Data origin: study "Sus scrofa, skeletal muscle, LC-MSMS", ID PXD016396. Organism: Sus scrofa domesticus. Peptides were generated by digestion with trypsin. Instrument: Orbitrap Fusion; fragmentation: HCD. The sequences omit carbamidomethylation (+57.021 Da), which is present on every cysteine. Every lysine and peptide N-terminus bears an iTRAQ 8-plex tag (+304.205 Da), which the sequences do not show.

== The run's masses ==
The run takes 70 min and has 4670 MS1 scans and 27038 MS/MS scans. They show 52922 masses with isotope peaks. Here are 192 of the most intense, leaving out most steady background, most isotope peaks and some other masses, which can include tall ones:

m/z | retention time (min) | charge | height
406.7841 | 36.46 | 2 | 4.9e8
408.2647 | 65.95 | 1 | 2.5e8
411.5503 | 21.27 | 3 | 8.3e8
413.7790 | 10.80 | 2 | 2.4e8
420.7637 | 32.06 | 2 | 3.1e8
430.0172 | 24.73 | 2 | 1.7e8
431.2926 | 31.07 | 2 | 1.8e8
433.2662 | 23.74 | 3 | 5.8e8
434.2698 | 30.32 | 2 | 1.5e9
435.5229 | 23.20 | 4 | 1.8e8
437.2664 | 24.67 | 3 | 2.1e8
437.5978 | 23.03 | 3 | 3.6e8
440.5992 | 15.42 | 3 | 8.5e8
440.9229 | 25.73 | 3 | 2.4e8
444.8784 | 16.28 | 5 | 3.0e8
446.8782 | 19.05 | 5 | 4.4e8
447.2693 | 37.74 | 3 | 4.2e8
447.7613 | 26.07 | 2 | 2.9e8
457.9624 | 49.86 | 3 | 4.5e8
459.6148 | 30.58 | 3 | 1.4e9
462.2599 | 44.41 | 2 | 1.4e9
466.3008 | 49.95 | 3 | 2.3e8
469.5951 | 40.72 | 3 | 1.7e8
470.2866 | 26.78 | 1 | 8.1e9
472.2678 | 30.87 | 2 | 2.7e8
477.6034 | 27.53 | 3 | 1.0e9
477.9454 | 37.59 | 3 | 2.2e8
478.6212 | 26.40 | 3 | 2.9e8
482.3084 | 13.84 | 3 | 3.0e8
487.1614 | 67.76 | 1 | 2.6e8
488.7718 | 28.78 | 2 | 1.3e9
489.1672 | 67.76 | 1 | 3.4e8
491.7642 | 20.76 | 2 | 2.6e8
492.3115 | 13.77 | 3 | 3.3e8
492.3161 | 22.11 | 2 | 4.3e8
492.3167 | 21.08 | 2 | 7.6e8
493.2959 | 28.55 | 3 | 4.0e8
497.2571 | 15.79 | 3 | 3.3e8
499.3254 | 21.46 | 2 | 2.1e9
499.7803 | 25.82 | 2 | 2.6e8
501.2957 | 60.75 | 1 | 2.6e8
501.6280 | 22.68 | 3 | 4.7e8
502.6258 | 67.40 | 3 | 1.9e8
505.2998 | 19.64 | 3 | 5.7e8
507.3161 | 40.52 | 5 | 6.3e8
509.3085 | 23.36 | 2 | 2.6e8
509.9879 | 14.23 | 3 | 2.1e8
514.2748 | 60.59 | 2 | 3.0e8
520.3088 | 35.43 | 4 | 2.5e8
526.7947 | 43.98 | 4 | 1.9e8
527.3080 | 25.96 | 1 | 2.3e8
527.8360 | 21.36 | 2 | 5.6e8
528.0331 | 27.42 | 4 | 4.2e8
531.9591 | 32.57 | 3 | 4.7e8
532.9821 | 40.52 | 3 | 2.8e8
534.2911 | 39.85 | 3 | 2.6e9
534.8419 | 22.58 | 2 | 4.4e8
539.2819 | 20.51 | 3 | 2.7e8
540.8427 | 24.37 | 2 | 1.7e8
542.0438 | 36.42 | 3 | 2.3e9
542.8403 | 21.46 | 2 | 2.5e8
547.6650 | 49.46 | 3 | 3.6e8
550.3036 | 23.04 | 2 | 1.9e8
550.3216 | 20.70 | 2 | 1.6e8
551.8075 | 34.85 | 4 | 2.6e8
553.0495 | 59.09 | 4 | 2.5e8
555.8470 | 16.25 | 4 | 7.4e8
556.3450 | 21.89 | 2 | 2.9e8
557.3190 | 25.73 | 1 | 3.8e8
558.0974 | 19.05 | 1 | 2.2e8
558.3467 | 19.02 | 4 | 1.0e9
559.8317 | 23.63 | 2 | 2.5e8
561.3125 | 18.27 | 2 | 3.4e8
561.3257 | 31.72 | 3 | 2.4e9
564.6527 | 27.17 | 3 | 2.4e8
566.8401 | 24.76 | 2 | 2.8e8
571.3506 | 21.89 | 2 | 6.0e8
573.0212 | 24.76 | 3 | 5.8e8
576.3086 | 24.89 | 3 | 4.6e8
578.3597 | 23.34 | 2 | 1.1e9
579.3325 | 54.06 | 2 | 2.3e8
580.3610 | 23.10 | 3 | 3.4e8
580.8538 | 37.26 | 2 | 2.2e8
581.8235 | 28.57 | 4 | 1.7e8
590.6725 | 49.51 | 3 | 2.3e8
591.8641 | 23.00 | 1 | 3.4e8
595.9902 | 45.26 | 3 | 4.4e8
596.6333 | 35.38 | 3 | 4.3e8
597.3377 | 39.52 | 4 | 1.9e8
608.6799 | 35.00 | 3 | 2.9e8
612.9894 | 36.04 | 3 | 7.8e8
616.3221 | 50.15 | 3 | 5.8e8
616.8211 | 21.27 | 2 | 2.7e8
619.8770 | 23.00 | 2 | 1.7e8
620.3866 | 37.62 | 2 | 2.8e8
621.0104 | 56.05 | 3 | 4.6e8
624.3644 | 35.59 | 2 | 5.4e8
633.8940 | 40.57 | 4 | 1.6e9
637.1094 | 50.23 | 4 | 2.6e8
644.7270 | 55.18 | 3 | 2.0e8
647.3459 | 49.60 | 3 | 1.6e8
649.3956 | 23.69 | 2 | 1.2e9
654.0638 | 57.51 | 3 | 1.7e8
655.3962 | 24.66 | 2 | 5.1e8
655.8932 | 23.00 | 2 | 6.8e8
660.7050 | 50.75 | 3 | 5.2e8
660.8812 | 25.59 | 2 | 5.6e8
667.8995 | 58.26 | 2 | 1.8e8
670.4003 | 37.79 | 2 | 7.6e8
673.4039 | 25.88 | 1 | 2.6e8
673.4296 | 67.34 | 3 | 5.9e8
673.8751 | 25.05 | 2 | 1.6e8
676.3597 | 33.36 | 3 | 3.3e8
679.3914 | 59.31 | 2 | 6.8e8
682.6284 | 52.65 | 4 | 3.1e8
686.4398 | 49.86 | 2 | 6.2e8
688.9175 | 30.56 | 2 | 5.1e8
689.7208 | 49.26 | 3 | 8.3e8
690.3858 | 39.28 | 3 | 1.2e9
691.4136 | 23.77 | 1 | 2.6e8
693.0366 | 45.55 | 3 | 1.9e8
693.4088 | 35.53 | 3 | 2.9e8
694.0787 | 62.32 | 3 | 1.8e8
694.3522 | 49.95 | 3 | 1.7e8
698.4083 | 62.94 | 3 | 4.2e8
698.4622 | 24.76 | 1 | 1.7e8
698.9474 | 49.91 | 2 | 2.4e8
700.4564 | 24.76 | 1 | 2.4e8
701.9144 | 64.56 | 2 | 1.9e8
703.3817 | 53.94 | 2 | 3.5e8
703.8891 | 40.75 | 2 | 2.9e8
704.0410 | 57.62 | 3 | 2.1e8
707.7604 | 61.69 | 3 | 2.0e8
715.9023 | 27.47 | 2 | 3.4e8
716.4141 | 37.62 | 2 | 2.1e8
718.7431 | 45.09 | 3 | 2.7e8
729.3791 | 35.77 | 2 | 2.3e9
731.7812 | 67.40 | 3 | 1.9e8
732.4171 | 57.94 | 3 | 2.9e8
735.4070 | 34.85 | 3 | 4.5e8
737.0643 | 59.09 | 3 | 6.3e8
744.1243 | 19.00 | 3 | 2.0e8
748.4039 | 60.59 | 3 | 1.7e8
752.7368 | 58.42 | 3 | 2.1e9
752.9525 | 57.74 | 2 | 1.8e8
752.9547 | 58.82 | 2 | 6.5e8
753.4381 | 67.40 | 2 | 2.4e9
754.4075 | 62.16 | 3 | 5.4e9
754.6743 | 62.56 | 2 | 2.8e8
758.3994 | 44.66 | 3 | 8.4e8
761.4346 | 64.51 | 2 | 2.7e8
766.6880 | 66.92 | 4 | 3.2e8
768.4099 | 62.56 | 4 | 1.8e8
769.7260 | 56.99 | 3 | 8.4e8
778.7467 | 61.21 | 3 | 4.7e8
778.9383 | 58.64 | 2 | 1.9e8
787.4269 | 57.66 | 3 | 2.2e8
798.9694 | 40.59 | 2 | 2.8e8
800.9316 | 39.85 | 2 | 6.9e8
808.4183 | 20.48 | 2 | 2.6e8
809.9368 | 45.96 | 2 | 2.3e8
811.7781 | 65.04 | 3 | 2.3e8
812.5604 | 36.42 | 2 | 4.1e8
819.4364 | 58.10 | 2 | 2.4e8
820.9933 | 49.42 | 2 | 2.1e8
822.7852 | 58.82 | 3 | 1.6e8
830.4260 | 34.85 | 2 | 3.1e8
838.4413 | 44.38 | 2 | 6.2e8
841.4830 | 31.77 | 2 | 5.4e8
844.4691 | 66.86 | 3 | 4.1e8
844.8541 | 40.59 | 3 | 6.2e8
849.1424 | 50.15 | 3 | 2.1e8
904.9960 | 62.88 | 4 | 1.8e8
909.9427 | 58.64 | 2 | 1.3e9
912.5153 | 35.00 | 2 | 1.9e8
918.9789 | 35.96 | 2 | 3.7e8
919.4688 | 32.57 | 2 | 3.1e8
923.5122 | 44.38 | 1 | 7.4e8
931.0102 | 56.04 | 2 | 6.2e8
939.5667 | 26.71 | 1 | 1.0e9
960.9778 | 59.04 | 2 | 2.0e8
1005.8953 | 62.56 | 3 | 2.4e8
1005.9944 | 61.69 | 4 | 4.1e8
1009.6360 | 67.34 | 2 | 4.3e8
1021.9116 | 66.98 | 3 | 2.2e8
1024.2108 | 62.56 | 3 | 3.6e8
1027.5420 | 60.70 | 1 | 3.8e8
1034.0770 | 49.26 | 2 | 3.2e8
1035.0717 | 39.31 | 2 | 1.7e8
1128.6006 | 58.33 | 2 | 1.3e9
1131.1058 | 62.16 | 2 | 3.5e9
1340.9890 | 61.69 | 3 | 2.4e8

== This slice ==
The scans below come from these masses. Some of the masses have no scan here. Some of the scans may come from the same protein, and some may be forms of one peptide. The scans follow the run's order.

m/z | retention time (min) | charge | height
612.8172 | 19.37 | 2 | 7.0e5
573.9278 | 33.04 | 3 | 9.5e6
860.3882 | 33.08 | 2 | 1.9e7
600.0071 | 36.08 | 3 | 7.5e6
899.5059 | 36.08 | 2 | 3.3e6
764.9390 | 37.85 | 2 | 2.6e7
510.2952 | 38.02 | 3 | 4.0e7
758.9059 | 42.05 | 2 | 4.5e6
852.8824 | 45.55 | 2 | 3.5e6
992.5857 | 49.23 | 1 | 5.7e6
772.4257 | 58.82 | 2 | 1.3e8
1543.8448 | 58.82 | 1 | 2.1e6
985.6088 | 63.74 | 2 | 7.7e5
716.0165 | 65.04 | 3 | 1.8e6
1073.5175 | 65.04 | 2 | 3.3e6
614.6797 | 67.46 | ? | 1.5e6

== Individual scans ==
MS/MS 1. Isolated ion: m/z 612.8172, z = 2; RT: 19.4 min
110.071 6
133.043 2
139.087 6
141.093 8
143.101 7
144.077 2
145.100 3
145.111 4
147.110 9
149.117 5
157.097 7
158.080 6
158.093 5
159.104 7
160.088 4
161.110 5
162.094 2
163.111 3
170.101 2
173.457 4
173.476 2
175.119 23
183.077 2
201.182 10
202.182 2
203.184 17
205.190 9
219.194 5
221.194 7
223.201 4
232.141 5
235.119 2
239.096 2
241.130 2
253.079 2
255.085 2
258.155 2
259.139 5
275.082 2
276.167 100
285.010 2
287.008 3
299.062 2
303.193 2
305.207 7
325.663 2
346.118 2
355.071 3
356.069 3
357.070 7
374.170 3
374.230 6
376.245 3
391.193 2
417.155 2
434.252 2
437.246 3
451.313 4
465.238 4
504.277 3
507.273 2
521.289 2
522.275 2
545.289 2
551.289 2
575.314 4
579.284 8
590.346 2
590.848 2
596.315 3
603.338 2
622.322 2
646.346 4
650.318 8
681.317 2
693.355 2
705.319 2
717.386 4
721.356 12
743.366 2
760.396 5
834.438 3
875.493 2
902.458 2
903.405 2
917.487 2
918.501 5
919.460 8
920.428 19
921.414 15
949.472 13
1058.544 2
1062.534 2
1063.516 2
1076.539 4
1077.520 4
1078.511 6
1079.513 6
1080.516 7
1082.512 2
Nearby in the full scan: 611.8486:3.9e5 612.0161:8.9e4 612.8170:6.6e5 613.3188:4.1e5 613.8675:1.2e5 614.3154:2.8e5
Peptide call: CNAAIDTR, very strong
From: Unc-45 myosin chaperone B (A0A8D1GAF6)
Labelled peaks: y2 276.167, y1 175.119, b6 949.472, b4 721.356, b2 579.284, b3 650.318, y2-NH3 259.139, y7 760.396, y1-NH3 158.093, b1 465.238, y6 646.346, y5 575.314, b5 834.438, y4 504.277, a1 437.246, y3-NH3 374.170, a2 551.289, a3 622.322, Imm-C(cam) 133.043, y3 391.193, y2-H2O 258.155, y7-NH3 743.366

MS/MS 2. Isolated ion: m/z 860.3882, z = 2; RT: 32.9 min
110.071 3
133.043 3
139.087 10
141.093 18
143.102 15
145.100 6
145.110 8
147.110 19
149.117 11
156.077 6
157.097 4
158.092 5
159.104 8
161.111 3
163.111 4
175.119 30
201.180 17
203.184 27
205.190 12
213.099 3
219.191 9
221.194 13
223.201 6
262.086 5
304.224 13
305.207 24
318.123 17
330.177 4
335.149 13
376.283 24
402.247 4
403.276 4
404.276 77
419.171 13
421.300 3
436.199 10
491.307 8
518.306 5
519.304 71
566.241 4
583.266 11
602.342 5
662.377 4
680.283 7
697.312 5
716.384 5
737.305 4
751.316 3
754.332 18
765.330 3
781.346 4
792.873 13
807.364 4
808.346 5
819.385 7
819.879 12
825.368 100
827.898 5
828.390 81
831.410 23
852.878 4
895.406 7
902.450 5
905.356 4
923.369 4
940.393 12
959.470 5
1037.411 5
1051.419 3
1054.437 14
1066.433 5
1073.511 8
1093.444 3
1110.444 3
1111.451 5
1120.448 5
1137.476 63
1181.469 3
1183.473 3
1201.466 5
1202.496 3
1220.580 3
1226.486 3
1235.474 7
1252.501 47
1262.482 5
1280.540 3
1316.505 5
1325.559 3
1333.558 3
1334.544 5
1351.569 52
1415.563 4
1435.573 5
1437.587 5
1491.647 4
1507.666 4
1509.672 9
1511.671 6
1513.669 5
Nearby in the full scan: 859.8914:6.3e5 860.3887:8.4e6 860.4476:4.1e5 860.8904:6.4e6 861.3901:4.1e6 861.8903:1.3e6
Peptide call: VDM(+15.99)NDAGNFTCR, very strong
From: Ig-like domain-containing protein (A0A8D1ISA2)
Labelled peaks: y7 825.368, p-CH4SO^2 828.390, b1 404.276, b2 519.304, y10-CH4SO 1137.476, y11-CH4SO 1252.501, y1 175.119, a1 376.283, b5-CH4SO 831.410, y6 754.332, y2-NH3 318.123, y9 1054.437, y2 335.149, y3-NH3 419.171, y8 940.393, y4 583.266, y3 436.199, a2 491.307, b8-CH4SO 1073.511, y5-NH3 680.283, b5 895.406, y5 697.312, y10 1201.466, y9-NH3 1037.411, b4-CH4SO 716.384, b3-CH4SO 602.342, y1-NH3 158.092, b7-CH4SO 959.470, y7-NH3 808.346, y11 1316.505, b6-CH4SO 902.450, y7-H2O 807.364, y4-NH3 566.241, y8-NH3 923.369, y6-NH3 737.305, Imm-C(cam) 133.043, b9-CH4SO 1220.580, y10-H2O 1183.473

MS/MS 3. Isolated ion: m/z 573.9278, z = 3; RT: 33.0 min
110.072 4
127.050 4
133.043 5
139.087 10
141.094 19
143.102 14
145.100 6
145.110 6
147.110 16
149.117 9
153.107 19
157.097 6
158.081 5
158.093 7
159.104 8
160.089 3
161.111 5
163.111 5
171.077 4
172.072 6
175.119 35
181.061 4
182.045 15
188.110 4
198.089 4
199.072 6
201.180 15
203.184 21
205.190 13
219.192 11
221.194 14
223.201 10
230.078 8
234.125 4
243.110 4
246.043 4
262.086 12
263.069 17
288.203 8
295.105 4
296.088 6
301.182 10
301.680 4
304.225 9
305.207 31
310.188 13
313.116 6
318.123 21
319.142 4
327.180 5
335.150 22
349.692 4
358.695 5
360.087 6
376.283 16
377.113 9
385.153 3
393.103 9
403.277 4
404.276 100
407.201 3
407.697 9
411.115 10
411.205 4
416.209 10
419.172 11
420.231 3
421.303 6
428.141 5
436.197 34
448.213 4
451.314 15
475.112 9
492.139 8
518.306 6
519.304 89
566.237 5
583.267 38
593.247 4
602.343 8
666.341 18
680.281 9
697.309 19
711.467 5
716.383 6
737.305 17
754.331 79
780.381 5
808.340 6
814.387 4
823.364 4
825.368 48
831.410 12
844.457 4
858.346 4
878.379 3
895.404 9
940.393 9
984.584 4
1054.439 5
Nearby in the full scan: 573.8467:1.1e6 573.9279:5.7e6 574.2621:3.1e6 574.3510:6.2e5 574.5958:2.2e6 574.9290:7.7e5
The same neutral mass as scan 2, in a different charge state and at about the same time. The peaks in common include scan 2's y2, y3, y4, y5, y6, y7, y8 and y9.
Peptide call: VDM(+15.99)NDAGNFTCR, very strong
From: Ig-like domain-containing protein (A0A8D1ISA2)
Labelled peaks: b1 404.276, b2 519.304, y6 754.331, y7 825.368, y4 583.267, y1 175.119, y3 436.197, y2 335.150, y2-NH3 318.123, y5 697.309, b3 666.341, y6-NH3 737.305, int DM(+15.99) 263.069, a1 376.283, int M(+15.99)N 262.086, b5-CH4SO 831.410, y3-NH3 419.172, y8 940.393, b5 895.404, y5-NH3 680.281, int DM(+15.99)N 377.113, int ND 230.078, b3-CH4SO 602.343, int DM(+15.99)ND 492.139, y1-NH3 158.093, int GN 172.072, y7-NH3 808.340, b4-CH4SO 716.383, y4-NH3 566.237, Imm-C(cam) 133.043, b4 780.381, y9 1054.439, int GNF 319.142, int AGN 243.110, b5-NH3 878.379

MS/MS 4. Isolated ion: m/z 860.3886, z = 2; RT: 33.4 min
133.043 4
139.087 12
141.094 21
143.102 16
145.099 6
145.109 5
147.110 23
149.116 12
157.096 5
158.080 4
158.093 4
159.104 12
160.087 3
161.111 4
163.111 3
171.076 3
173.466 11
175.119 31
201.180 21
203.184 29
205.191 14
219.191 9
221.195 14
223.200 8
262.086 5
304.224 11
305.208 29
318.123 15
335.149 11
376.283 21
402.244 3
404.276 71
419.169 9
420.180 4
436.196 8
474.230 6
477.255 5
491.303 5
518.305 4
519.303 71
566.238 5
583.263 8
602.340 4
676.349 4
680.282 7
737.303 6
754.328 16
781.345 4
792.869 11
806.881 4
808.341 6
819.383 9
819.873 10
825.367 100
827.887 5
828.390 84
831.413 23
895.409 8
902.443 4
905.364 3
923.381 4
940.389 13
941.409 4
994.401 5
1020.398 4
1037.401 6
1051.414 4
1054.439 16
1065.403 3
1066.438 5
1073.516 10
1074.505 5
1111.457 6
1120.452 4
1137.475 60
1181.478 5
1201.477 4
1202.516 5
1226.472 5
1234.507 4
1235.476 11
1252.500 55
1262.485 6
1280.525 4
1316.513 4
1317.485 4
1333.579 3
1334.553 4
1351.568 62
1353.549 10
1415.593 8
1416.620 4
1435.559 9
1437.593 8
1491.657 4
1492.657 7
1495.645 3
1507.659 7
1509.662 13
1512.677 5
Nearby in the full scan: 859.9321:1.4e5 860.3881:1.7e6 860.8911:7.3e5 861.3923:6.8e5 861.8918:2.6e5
Same precursor as scan 2 and at about the same time. Recurring here: that scan's y3, y4, y6, y7, y8, y9, y10 and y11.
Peptide call: VDM(+15.99)NDAGNFTCR, very strong
From: Ig-like domain-containing protein (A0A8D1ISA2)
Labelled peaks: y7 825.367, p-CH4SO^2 828.390, b1 404.276, b2 519.303, y10-CH4SO 1137.475, y11-CH4SO 1252.500, y1 175.119, b5-CH4SO 831.413, a1 376.283, y6 754.328, y9 1054.439, y2-NH3 318.123, y8 940.389, y2 335.149, b8-CH4SO 1073.516, y3-NH3 419.169, y4 583.263, b5 895.409, y3 436.196, y5-NH3 680.282, y7-NH3 808.341, y6-NH3 737.303, y9-NH3 1037.401, y4-NH3 566.238, y8-NH3 923.381, Imm-C(cam) 133.043, y11 1316.513, b6-CH4SO 902.443, y10 1201.477, b3-CH4SO 602.340, y1-NH3 158.093

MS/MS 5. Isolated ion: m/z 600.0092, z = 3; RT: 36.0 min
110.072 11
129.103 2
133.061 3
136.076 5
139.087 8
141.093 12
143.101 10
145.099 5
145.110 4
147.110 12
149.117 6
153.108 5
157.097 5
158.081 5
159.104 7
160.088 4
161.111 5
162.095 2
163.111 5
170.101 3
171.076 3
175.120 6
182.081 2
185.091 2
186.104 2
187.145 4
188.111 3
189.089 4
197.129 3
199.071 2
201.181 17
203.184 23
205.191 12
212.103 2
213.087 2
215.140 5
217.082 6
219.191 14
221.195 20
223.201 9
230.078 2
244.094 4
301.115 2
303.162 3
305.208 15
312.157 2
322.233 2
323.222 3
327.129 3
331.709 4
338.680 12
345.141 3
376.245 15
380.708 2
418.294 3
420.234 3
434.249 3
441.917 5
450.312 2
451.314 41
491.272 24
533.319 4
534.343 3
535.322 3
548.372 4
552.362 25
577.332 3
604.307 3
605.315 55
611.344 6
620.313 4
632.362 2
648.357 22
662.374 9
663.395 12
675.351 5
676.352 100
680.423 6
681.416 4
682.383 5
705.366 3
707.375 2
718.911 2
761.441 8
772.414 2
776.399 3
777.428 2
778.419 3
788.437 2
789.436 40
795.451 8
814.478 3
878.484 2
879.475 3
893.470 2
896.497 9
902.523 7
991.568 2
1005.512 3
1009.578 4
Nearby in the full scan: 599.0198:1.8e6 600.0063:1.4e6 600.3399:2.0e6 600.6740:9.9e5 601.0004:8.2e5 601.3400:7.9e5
Peptide call: ADNAILTDQTK, very strong
From: Unc-45 myosin chaperone B (A0A8D1GAF6)
Labelled peaks: b4 676.352, b3 605.315, y1 451.314, b5 789.436, y2 552.362, b2 491.272, a4 648.357, b1 376.245, y3-NH3 663.395, y5 896.497, y4 795.451, a5 761.441, b6 902.523, y3 680.423, int TD 217.082, y3-H2O^2 331.709, y6 1009.578, int DQ 244.094, y4-NH3 778.419, int TDQ 345.141, y2-H2O 534.343, int TDQ-H2O 327.129, y5-NH3 879.475, a3 577.332, b5-NH3 772.414, y5-H2O 878.484, y4-H2O 777.428, int DNA 301.115, y6-H2O 991.568, int TD-H2O 199.071

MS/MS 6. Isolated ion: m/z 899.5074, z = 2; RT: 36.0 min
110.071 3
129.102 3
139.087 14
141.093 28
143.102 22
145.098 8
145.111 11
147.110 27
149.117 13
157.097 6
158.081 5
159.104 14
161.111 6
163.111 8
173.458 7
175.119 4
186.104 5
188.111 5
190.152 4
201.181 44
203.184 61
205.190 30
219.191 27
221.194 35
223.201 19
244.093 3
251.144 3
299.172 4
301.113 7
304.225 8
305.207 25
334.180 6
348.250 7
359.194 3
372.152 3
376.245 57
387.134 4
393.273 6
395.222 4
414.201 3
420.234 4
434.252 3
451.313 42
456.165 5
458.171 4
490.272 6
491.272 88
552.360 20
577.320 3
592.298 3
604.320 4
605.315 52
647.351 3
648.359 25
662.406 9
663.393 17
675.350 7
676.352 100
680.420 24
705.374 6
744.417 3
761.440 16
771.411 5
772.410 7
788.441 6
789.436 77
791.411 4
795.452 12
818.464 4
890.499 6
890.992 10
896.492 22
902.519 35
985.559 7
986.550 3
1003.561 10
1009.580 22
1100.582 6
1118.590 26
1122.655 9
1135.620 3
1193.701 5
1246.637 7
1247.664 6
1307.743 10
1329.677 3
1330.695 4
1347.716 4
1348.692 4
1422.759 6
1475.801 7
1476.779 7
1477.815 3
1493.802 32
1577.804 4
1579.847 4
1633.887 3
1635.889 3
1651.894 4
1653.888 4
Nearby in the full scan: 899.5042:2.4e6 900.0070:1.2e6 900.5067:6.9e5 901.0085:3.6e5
Same neutral mass as scan 5, at another charge and at about the same time. The peaks in common include that scan's b5, b6, y1, y2, y3, y4, y5 and y6.
Peptide call: ADNAILTDQTK, very strong
From: Unc-45 myosin chaperone B (A0A8D1GAF6)
Labelled peaks: b4 676.352, b2 491.272, b5 789.436, b1 376.245, b3 605.315, y1 451.313, b6 902.519, b8 1118.590, a4 648.359, y3 680.420, y6 1009.580, y5 896.492, y2 552.360, y3-NH3 663.393, a5 761.440, y4 795.452, b7 1003.561, p-NH3^2 890.992, y9 1307.743, y3-H2O 662.406, y7 1122.655, b9 1246.637, a1 348.250, b5-NH3 772.410, int DNA 301.113, b7-H2O 985.559, p-H2O^2 890.499, y10 1422.759, b8-H2O 1100.582, y8 1193.701, b5-H2O 771.411, b10 1347.716, b10-H2O 1329.677, a3 577.320, b7-NH3 986.550, int DQ 244.093

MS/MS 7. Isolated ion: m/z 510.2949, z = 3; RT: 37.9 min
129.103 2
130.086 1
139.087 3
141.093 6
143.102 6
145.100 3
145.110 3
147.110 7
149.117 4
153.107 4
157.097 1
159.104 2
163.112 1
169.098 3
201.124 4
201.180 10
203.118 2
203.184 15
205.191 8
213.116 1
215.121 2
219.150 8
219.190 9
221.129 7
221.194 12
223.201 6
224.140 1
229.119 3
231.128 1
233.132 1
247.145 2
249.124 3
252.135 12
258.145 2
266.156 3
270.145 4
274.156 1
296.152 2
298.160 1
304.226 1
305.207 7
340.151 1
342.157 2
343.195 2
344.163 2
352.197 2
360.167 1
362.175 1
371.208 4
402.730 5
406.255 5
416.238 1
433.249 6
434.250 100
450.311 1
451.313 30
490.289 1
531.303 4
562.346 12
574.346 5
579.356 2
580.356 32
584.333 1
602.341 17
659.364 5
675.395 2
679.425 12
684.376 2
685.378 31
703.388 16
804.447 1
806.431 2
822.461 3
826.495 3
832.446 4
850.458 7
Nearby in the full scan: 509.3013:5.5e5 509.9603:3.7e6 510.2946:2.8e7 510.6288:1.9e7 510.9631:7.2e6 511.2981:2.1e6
Peptide call: EPATFVEK, very strong
From: Ig-like domain-containing protein (A0A8D1ISA2)
Labelled peaks: b1 434.250, y2 580.356, b4-H2O 685.378, y1 451.313, b3 602.341, b4 703.388, int PAT-H2O 252.135, y3 679.425, y2-H2O 562.346, int TF-CO 221.129, b5 850.458, a1 406.255, a3 574.346, b5-H2O 832.446, b2 531.303, int VE-CO 201.124, int PAT 270.145, int TF 249.124, a5 822.461, int PA 169.098, int VE 229.119, y4 826.495, a4 675.395, b3-H2O 584.333

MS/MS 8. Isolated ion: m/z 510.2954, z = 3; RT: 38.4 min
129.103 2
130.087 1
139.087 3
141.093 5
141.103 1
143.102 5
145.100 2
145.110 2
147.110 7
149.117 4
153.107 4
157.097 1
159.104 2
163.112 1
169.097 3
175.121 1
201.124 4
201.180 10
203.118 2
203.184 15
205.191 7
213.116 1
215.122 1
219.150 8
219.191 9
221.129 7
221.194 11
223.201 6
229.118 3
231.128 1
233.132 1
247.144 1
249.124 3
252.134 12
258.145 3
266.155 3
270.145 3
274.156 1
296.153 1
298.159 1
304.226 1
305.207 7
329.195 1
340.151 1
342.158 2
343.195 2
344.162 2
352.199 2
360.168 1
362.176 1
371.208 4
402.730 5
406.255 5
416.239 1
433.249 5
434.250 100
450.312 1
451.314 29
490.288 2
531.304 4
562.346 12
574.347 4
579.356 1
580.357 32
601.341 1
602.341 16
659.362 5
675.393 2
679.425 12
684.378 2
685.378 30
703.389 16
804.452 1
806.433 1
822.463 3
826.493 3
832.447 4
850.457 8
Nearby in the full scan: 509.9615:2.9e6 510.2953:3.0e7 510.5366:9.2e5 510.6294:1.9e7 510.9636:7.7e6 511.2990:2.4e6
Same precursor as scan 7 and at about the same time. Recurring here: that scan's b2, b3, b4, b5, y1, y2, y3 and y4.
Peptide call: EPATFVEK, very strong
From: Ig-like domain-containing protein (A0A8D1ISA2)
Labelled peaks: b1 434.250, y2 580.357, b4-H2O 685.378, y1 451.314, b4 703.389, b3 602.341, y2-H2O 562.346, y3 679.425, int PAT-H2O 252.134, b5 850.457, int TF-CO 221.129, a1 406.255, a3 574.347, b5-H2O 832.447, b2 531.304, int VE-CO 201.124, a5 822.463, int TF 249.124, int PAT 270.145, int VE 229.118, int PA 169.097, y4 826.493, a4 675.393, int FV 247.144

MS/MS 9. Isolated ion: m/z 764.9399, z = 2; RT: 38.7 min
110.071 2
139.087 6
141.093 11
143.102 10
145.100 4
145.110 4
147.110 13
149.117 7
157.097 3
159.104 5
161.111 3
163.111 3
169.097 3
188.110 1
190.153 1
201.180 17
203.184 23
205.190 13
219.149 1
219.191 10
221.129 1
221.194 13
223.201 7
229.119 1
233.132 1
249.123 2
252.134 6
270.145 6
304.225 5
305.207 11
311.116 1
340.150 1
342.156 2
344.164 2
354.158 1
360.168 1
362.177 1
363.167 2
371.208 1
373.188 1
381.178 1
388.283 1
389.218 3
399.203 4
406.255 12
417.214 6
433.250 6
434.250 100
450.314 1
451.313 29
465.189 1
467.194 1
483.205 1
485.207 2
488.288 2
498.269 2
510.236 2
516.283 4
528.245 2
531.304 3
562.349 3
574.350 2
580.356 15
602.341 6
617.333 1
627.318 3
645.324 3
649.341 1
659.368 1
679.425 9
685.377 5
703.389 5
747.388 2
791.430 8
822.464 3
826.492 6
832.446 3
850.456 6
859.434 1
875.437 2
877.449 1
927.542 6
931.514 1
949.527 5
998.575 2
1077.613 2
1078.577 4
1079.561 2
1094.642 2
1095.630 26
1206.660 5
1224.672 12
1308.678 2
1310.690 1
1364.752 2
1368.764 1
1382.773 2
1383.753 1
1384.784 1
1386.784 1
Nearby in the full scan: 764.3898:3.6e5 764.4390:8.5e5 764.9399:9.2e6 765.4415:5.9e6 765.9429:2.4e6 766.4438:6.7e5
Same neutral mass as scan 8, at another charge and at about the same time. Recurring here: that scan's b2, b3, b4, b5, y1, y2, y3 and y4.
Peptide call: EPATFVEK, very strong
From: Ig-like domain-containing protein (A0A8D1ISA2)
Labelled peaks: b1 434.250, y1 451.313, y7 1095.630, y2 580.356, a1 406.255, y3 679.425, b5 850.456, int PATF 417.214, y4 826.492, b3 602.341, int PAT-H2O 252.134, y5 927.542, int PAT 270.145, b4 703.389, b6 949.527, b4-H2O 685.377, y2-H2O 562.349, int PATFVE 645.324, b5-H2O 832.446, int PA 169.097, b2 531.304, a5 822.464, y7-H2O 1077.613, a3 574.350, y6 998.575, int TF 249.123, int TF-CO 221.129, b6-H2O 931.514, int VE 229.119

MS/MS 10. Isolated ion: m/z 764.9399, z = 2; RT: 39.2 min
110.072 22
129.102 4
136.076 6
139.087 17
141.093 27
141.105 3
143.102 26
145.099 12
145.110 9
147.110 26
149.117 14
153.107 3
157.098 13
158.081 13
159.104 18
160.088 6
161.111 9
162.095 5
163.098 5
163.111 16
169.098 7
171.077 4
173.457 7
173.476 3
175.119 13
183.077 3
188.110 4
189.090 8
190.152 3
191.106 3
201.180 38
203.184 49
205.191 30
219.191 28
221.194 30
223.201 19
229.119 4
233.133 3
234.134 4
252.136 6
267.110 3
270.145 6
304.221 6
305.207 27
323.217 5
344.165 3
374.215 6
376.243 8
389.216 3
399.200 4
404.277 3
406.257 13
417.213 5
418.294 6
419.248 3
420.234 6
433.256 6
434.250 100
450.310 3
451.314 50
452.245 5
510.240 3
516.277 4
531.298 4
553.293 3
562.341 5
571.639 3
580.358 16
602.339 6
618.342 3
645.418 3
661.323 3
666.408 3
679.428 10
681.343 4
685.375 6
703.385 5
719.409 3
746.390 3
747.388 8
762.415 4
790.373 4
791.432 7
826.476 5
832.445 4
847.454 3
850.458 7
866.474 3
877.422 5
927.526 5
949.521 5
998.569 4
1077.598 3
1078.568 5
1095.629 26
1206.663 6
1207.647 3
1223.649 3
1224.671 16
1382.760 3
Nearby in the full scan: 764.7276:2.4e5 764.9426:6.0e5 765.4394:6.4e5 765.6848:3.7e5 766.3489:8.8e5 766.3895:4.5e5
Same precursor as scan 9 and at about the same time. Recurring here: scan 9's b6, y1, y2, y3, y4, y5, y6 and y7.
Peptide call: EPATFVEK, very strong
From: Ig-like domain-containing protein (A0A8D1ISA2)
Labelled peaks: b1 434.250, y1 451.314, tag ion 305.207, y7 1095.629, y2 580.358, a1 406.257, y3 679.428, b5 850.458, b3 602.339, b4-H2O 685.375, b4 703.385, y4 826.476, y5 927.526, b7 1078.568, y2-H2O 562.341, b6 949.521, b2 531.298, int PATFV 516.277, y6 998.569, b5-H2O 832.445, y7-H2O 1077.598

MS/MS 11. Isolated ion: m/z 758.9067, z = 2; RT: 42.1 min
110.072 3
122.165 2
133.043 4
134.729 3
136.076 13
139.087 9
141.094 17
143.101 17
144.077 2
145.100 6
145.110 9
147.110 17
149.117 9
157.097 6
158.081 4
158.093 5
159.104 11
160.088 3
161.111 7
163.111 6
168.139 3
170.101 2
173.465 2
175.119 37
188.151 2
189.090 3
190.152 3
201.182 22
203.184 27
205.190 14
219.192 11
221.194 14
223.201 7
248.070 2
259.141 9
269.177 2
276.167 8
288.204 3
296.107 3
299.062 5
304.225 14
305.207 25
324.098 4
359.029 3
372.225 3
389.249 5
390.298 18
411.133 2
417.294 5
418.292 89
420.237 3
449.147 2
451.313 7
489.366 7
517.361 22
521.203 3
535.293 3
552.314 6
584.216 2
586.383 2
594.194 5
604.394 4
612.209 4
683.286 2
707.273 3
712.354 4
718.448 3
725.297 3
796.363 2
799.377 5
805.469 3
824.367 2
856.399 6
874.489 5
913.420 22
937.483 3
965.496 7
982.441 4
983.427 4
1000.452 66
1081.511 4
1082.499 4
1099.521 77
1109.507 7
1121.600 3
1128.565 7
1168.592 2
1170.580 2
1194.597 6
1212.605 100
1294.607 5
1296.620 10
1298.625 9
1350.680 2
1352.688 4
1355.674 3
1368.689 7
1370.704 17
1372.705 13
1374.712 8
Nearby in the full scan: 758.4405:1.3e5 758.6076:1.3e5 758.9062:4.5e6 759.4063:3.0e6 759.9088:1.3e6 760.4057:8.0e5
Peptide call: LVSGGSCYITR, very strong
From: Ig-like domain-containing protein (A0A8D1ISA2)
Labelled peaks: b1 418.292, y10 1099.521, y9 1000.452, y1 175.119, b2 517.361, y8 913.420, a1 390.298, Imm-Y 136.076, y2-NH3 259.141, y2 276.167, b7 965.496, b8 1128.565, a2 489.366, y7 856.399, y4 552.314, y3 389.249, y1-NH3 158.093, y6 799.377, y10-H2O 1081.511, b3 604.394, y10-NH3 1082.499, y9-NH3 983.427, Imm-C(cam) 133.043, int CY 324.098, y9-H2O 982.441, b6 805.469, y3-NH3 372.225, b5 718.448, int CY-CO 296.107, y4-NH3 535.293, b3-H2O 586.383, int SC 248.070, int SCY 411.133

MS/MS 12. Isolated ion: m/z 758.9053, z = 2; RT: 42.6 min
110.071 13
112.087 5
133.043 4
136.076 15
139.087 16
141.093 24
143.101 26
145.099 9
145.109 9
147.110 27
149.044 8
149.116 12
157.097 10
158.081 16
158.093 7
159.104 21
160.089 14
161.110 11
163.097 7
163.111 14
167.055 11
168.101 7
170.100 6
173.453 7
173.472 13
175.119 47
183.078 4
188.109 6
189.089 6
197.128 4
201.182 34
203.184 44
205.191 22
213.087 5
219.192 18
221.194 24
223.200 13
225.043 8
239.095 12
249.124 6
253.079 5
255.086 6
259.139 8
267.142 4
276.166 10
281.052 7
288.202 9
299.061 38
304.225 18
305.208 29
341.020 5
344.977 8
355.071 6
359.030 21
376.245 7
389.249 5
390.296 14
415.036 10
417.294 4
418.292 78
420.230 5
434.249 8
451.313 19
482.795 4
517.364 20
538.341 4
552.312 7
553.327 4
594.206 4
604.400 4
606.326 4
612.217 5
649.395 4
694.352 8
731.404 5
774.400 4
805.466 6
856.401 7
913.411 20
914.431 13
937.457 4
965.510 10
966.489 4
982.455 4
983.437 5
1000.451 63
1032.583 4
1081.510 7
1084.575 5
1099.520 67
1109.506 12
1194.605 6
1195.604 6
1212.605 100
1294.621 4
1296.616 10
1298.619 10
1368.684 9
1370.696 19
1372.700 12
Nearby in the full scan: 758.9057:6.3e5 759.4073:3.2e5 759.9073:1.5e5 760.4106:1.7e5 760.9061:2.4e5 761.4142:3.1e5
The same precursor as scan 11 and at about the same time. Shared peaks include scan 11's y1, y2, y3, y4, y7, y8, y9 and y10.
Peptide call: LVSGGSCYITR, very strong
From: Ig-like domain-containing protein (A0A8D1ISA2)
Labelled peaks: b1 418.292, y10 1099.520, y9 1000.451, y1 175.119, y8 913.411, b2 517.364, Imm-Y 136.076, a1 390.296, y2 276.166, b7 965.510, y2-NH3 259.139, y10-H2O 1081.510, y1-NH3 158.093, y4 552.312, y7 856.401, b6 805.466, y9-NH3 983.437, y3 389.249, Imm-R-NH3 112.087, y9-H2O 982.455, b3 604.400, Imm-C(cam) 133.043

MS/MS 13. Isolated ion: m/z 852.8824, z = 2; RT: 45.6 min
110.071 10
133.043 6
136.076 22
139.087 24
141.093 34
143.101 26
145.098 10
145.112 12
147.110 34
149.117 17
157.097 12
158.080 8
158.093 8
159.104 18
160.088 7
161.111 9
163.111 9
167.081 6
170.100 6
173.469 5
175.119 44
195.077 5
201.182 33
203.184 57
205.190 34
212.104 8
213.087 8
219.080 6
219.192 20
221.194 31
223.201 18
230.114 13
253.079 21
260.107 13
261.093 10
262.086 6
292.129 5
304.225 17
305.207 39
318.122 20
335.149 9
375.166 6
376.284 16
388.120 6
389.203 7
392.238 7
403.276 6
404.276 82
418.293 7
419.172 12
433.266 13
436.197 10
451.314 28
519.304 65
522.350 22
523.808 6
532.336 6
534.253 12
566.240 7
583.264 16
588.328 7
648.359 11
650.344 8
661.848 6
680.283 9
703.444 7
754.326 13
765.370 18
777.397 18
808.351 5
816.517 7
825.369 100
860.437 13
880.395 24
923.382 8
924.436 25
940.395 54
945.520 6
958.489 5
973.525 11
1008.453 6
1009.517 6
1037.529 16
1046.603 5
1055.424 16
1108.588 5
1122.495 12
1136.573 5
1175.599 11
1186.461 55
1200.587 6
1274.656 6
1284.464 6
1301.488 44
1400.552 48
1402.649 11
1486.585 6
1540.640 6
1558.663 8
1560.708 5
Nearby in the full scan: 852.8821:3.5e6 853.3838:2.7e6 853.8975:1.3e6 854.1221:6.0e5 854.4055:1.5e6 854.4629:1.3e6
Against scan 3, this peptide measures about 15.01 Da lighter. The peaks in common include scan 3's b2, y1, y2, y3, y4, y6, y7 and y8. Shifted by that mass: that scan's b4 to 765.370, b5 to 880.395.
Peptide call: VDMN(+0.98)DAGNFTCR, very strong
From: Ig-like domain-containing protein (A0A8D1ISA2)
Labelled peaks: y7 825.369, b1 404.276, b2 519.304, y10 1186.461, y8 940.395, y11 1301.488, y1 175.119, b5 880.395, y2-NH3 318.122, b4 765.370, y9 1055.424, a1 376.284, y4 583.264, y6 754.326, b8 1122.495, y3-NH3 419.172, y3 436.197, y2 335.149, y5-NH3 680.283, y8-NH3 923.382, y1-NH3 158.093, b3 650.344, y4-NH3 566.240, Imm-C(cam) 133.043, int TC 262.086, y11-NH3 1284.464, b7 1008.453, y7-NH3 808.351

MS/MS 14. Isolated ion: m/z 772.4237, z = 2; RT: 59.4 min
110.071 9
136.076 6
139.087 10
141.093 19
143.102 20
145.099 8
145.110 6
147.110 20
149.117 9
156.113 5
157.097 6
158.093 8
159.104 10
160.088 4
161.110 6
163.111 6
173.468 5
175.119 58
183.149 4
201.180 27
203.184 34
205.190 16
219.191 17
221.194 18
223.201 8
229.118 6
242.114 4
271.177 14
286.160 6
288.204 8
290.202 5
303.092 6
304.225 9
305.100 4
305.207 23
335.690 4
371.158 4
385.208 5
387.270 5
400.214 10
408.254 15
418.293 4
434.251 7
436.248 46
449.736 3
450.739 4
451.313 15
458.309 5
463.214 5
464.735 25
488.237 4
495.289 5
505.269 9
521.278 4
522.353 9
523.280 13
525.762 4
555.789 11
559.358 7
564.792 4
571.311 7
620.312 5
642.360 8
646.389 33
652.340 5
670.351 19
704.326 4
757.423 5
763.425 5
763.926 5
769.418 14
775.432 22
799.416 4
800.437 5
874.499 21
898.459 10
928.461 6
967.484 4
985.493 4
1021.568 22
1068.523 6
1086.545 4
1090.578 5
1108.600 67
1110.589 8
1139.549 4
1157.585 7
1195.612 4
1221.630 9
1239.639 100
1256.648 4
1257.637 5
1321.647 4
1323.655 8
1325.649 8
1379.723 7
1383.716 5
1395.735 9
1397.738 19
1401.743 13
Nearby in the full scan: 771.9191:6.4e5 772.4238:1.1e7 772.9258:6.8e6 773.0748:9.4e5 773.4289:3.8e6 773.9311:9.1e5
Peptide call: MSFVESTAVLR, very strong
From: Ig-like domain-containing protein (A0A8D1ISA2)
Labelled peaks: y10 1108.600, y1 175.119, b1 436.248, y6 646.389, y7 775.432, y9 1021.568, y8 874.499, b3 670.351, a1 408.254, b4 769.418, y2-NH3 271.177, b2 523.280, b5 898.459, b2-H2O 505.269, y2 288.204, a3 642.360, y1-NH3 158.093, b8 1157.585, y5 559.358, b7-H2O 1068.523, int VE 229.118, y7-H2O 757.423, b3-H2O 652.340, p-NH3^2 763.926, y4 458.309, a2 495.289, p-H2O^2 763.425, y10-H2O 1090.578, y3 387.270, b9 1256.648, b6-H2O 967.484, b7 1086.545, b6 985.493

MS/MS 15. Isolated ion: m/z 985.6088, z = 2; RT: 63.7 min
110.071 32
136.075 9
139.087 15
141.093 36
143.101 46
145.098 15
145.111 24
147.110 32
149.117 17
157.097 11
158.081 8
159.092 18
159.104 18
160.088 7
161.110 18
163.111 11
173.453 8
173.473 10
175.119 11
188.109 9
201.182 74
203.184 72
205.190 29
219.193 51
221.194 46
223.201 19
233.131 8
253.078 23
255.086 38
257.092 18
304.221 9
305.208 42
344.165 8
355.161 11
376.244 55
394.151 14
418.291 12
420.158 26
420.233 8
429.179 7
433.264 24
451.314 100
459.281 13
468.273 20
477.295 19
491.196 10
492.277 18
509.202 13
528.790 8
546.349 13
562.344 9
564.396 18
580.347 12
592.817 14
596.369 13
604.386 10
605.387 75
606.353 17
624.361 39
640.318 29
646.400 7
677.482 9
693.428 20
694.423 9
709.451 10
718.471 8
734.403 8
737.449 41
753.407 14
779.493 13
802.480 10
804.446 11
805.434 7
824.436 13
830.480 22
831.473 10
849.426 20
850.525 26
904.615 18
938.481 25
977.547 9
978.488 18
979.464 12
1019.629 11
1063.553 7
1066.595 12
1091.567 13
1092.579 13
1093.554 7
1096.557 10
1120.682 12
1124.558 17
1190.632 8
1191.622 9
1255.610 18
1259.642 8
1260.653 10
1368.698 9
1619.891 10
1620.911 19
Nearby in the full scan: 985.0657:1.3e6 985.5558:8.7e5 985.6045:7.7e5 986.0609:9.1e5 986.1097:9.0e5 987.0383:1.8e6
Peptide call: ATFIITN(+0.98)GVALLK, very strong
From: Unc-45 myosin chaperone B (A0A8D1GAF6)
Labelled peaks: y1 451.314, b1 376.244, tag ion 305.208, b4 737.449, b3 624.361, b5 850.525, b2 477.295, y2 564.396, y6 904.615, b3-H2O 606.353, b2-H2O 459.281, a3 596.369, y8 1120.682, b7 1066.595, y7 1019.629, a4 709.451, y3 677.482

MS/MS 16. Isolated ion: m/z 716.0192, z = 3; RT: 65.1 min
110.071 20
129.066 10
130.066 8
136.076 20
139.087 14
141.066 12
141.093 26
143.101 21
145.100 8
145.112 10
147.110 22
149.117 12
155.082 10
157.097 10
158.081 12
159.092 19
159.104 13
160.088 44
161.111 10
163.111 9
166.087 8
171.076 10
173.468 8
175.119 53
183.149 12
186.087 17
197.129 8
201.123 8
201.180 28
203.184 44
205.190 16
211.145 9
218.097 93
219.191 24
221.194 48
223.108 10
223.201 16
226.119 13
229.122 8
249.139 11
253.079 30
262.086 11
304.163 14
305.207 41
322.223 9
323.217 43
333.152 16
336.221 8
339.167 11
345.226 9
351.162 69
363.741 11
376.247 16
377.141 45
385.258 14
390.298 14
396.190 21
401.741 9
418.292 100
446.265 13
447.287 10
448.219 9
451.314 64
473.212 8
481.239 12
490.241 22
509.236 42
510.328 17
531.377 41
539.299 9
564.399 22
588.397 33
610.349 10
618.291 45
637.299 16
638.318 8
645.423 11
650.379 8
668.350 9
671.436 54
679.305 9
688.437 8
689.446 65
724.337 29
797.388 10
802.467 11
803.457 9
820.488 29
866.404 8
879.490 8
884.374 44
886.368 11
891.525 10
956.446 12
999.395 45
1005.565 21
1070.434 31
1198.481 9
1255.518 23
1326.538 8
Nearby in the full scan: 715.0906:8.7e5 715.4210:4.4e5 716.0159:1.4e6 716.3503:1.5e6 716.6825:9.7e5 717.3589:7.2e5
Peptide call: LLGTMAGGAADCSFWER, very strong
From: Proteasome subunit beta (PSMB5, A0A4X1V3T5)
Labelled peaks: b1 418.292, b4 689.446, b4-H2O 671.436, y1 175.119, y7 999.395, y6 884.374, b2 531.377, b3 588.397, y8 1070.434, b5 820.488, y5 724.337, y11 1255.518, y3 490.241, b8 1005.565, Imm-W 159.092, int AGG 186.087, y4 637.299, a1 390.298, y2 304.163, b5-H2O 802.467, b6 891.525, y10 1198.481, y3-NH3 473.212, y12 1326.538

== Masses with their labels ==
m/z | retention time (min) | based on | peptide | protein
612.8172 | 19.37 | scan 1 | CNAAIDTR | Unc-45 myosin chaperone B (A0A8D1GAF6)
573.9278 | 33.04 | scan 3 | VDM(+15.99)NDAGNFTCR | Ig-like domain-containing protein (A0A8D1ISA2)
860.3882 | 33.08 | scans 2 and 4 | VDM(+15.99)NDAGNFTCR | Ig-like domain-containing protein (A0A8D1ISA2)
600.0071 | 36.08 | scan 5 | ADNAILTDQTK | Unc-45 myosin chaperone B (A0A8D1GAF6)
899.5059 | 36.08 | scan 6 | ADNAILTDQTK | Unc-45 myosin chaperone B (A0A8D1GAF6)
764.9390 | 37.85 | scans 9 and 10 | EPATFVEK | Ig-like domain-containing protein (A0A8D1ISA2)
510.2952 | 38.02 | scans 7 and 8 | EPATFVEK | Ig-like domain-containing protein (A0A8D1ISA2)
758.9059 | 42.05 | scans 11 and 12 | LVSGGSCYITR | Ig-like domain-containing protein (A0A8D1ISA2)
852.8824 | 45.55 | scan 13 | VDMN(+0.98)DAGNFTCR | Ig-like domain-containing protein (A0A8D1ISA2)
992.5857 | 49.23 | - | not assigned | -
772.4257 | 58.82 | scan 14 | MSFVESTAVLR | Ig-like domain-containing protein (A0A8D1ISA2)
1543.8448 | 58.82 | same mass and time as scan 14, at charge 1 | MSFVESTAVLR | Ig-like domain-containing protein (A0A8D1ISA2)
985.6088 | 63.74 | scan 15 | ATFIITN(+0.98)GVALLK | Unc-45 myosin chaperone B (A0A8D1GAF6)
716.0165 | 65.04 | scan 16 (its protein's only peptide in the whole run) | LLGTMAGGAADCSFWER | PSMB5 (rests on one peptide)
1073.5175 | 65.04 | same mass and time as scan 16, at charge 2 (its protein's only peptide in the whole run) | LLGTMAGGAADCSFWER | PSMB5 (rests on one peptide)
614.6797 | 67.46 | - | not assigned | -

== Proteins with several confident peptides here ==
- Scans 1, 5, 6 and 15: 3 peptides of Unc-45 myosin chaperone B (A0A8D1GAF6). These scans cover residues 455-467, 519-526 and 638-648 of its 955 residues.
- Scans 2, 3, 4, 7, 8, 9, 10, 11, 12, 13 and 14: 4 peptides of Ig-like domain-containing protein (A0A8D1ISA2). These scans cover residues 134-145, 205-215, 256-263 and 307-317 of its 545 residues.